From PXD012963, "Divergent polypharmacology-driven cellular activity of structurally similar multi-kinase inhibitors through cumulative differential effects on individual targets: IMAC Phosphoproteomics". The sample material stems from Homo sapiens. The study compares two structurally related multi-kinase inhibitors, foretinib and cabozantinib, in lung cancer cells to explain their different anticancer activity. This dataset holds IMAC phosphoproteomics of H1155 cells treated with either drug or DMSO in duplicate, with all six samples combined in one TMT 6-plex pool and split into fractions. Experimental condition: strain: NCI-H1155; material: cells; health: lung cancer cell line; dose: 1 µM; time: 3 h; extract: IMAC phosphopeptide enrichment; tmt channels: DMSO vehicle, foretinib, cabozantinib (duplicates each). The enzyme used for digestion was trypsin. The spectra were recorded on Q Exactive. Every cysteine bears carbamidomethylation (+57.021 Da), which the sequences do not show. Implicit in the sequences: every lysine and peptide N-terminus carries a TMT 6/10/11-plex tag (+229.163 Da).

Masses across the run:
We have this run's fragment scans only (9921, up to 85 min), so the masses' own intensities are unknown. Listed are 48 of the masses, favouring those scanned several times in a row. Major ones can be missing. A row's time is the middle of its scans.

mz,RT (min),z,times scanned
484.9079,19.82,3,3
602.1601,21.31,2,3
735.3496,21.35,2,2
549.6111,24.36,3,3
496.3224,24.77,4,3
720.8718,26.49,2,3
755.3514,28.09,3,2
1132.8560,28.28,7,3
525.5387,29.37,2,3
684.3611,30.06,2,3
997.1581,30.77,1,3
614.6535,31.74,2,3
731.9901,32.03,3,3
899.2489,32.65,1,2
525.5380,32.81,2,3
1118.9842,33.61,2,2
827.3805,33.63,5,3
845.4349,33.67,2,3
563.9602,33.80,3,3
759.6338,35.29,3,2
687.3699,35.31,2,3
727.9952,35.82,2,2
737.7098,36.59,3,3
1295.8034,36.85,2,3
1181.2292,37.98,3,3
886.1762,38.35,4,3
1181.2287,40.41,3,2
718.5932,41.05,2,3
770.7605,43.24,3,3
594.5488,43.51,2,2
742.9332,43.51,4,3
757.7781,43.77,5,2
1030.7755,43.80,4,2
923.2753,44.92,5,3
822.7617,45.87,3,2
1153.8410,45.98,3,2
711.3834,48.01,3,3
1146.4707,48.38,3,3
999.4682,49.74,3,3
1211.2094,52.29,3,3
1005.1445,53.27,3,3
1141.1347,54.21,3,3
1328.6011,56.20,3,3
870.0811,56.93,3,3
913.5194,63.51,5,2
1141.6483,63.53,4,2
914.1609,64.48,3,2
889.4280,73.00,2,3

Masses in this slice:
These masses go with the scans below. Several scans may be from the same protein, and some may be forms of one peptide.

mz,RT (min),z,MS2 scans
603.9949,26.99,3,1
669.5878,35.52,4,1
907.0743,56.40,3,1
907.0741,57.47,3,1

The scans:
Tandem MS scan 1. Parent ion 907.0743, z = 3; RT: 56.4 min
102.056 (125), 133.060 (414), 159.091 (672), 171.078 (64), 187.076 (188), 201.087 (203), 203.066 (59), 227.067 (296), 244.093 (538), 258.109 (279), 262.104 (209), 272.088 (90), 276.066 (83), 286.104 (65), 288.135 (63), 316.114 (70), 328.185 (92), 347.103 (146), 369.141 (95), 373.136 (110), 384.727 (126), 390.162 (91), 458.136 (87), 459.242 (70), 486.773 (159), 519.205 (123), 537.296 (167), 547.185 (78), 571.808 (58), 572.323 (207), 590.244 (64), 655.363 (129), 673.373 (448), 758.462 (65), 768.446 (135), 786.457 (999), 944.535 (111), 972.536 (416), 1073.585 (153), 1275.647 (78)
Labelled peaks:
b2 +DN: 459.242
b3 +L: 572.323
b4 +T: 673.373
b5 +L: 786.457
b6 +W: 972.536
b7 +T: 1073.585
b4-H2O: 655.363
b5-H2O: 768.446
a5: 758.462
a6: 944.535
int EQ: 258.109
int WT: 288.135
int GEE: 316.114
E immonium: 102.056
W immonium: 159.091
Proposed peptide: DNLTLWTS(ph)DMQGDGEEQNK, probability 0.90

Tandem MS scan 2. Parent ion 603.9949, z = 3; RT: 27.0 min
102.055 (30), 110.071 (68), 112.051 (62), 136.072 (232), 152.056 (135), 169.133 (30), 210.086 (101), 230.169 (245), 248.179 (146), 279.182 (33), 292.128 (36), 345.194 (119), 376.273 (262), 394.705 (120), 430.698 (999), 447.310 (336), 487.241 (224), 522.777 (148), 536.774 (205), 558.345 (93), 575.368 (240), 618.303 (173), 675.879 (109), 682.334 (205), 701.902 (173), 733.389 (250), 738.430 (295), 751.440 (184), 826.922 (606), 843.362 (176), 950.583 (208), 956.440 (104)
Labelled peaks:
y1 +K: 376.273
y2 +A: 447.310
y3 +Q: 575.368
y4 +Y: 738.430
y6 +LV: 950.583
y9 2+ +RED: 675.879
y10 2+ +D: 733.389
b1 +D: 345.194
b5 2+: 430.698
b6 2+ +L: 487.241
b7 2+ +V: 536.774
b8 2+ +Y: 618.303
b9 2+ +Q: 682.334
y3-NH3: 558.345
b5-NH3: 843.362
b6-NH3: 956.440
int YQ: 292.128
E immonium: 102.055
intact tag: 230.169
Proposed peptide: DDREDLVYQAK, probability 0.99

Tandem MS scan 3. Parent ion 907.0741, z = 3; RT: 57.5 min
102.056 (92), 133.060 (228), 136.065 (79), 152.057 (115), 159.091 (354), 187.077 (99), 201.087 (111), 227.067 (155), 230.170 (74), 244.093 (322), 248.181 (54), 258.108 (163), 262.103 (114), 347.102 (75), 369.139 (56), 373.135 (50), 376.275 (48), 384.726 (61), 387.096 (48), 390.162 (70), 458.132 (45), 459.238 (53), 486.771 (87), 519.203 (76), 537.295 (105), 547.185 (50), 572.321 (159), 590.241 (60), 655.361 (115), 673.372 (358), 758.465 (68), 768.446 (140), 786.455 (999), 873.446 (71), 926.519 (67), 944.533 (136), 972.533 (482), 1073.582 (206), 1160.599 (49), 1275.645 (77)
The same precursor as scan 1. The peaks in common include that scan's b2, b3, b4, b5, b6 and b7.
Labelled peaks:
y1 +K: 376.275
b2 +DN: 459.238
b3 +L: 572.321
b4 +T: 673.372
b5 +L: 786.455
b6 +W: 972.533
b7 +T: 1073.582
b4-H2O: 655.361
b5-H2O: 768.446
a6: 944.533
int EQ: 258.108
E immonium: 102.056
W immonium: 159.091
intact tag: 230.170
Proposed peptide: DNLTLWTS(ph)DMQGDGEEQNK, probability 0.90

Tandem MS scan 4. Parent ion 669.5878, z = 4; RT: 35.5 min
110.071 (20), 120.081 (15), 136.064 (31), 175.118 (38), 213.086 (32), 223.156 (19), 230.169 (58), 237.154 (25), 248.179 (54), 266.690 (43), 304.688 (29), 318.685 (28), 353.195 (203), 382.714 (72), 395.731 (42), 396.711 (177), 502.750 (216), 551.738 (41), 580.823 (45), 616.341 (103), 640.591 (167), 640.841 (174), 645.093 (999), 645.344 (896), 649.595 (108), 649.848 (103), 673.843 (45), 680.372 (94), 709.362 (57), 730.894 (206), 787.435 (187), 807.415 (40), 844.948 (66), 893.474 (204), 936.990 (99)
Labelled peaks:
y1 +R: 175.118
y2 2+ +K: 266.690
y4 2+ +EE: 395.731
y7 2+ +IQE: 580.823
y8 2+ +A: 616.341
y9 2+ +Q: 680.372
y10 2+ +T: 730.894
y11 2+ +I: 787.435
y12 2+ +D: 844.948
y13 2+ +P: 893.474
y14 2+ +S: 936.990
b2 2+ +RS: 237.154
b3 2+ +Y: 318.685
b7 2+: 551.738
b4-H3PO4 2+: 353.195
b5-H3PO4 2+: 396.711
b7-H3PO4 2+: 502.750
b10-H3PO4 2+: 673.843
b11-H3PO4 2+: 709.362
precursor-H3PO4 4+: 645.093
int PD: 213.086
intact tag: 230.169
precursor-H3PO4 4+ iso1: 645.344
Proposed peptide: RSYS(ph)SPDITQAIQEEEKR, probability 0.80; else RSYSS(ph)PDITQAIQEEEKR, probability 0.15
Localization is not certain.

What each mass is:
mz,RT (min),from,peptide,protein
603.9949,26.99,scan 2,DDREDLVYQAK,YWHAE
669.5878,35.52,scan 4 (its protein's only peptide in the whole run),RSYS(ph)SPDITQAIQEEEKR (site uncertain),USP8 (rests on one peptide)
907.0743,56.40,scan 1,DNLTLWTS(ph)DMQGDGEEQNK,YWHAE
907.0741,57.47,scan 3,DNLTLWTS(ph)DMQGDGEEQNK,YWHAE

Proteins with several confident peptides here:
- Scans 1, 2 and 3: 2 peptides of 14-3-3 protein epsilon (YWHAE, P62258). These scans cover residues 2-12 and 226-244 of its 255 residues.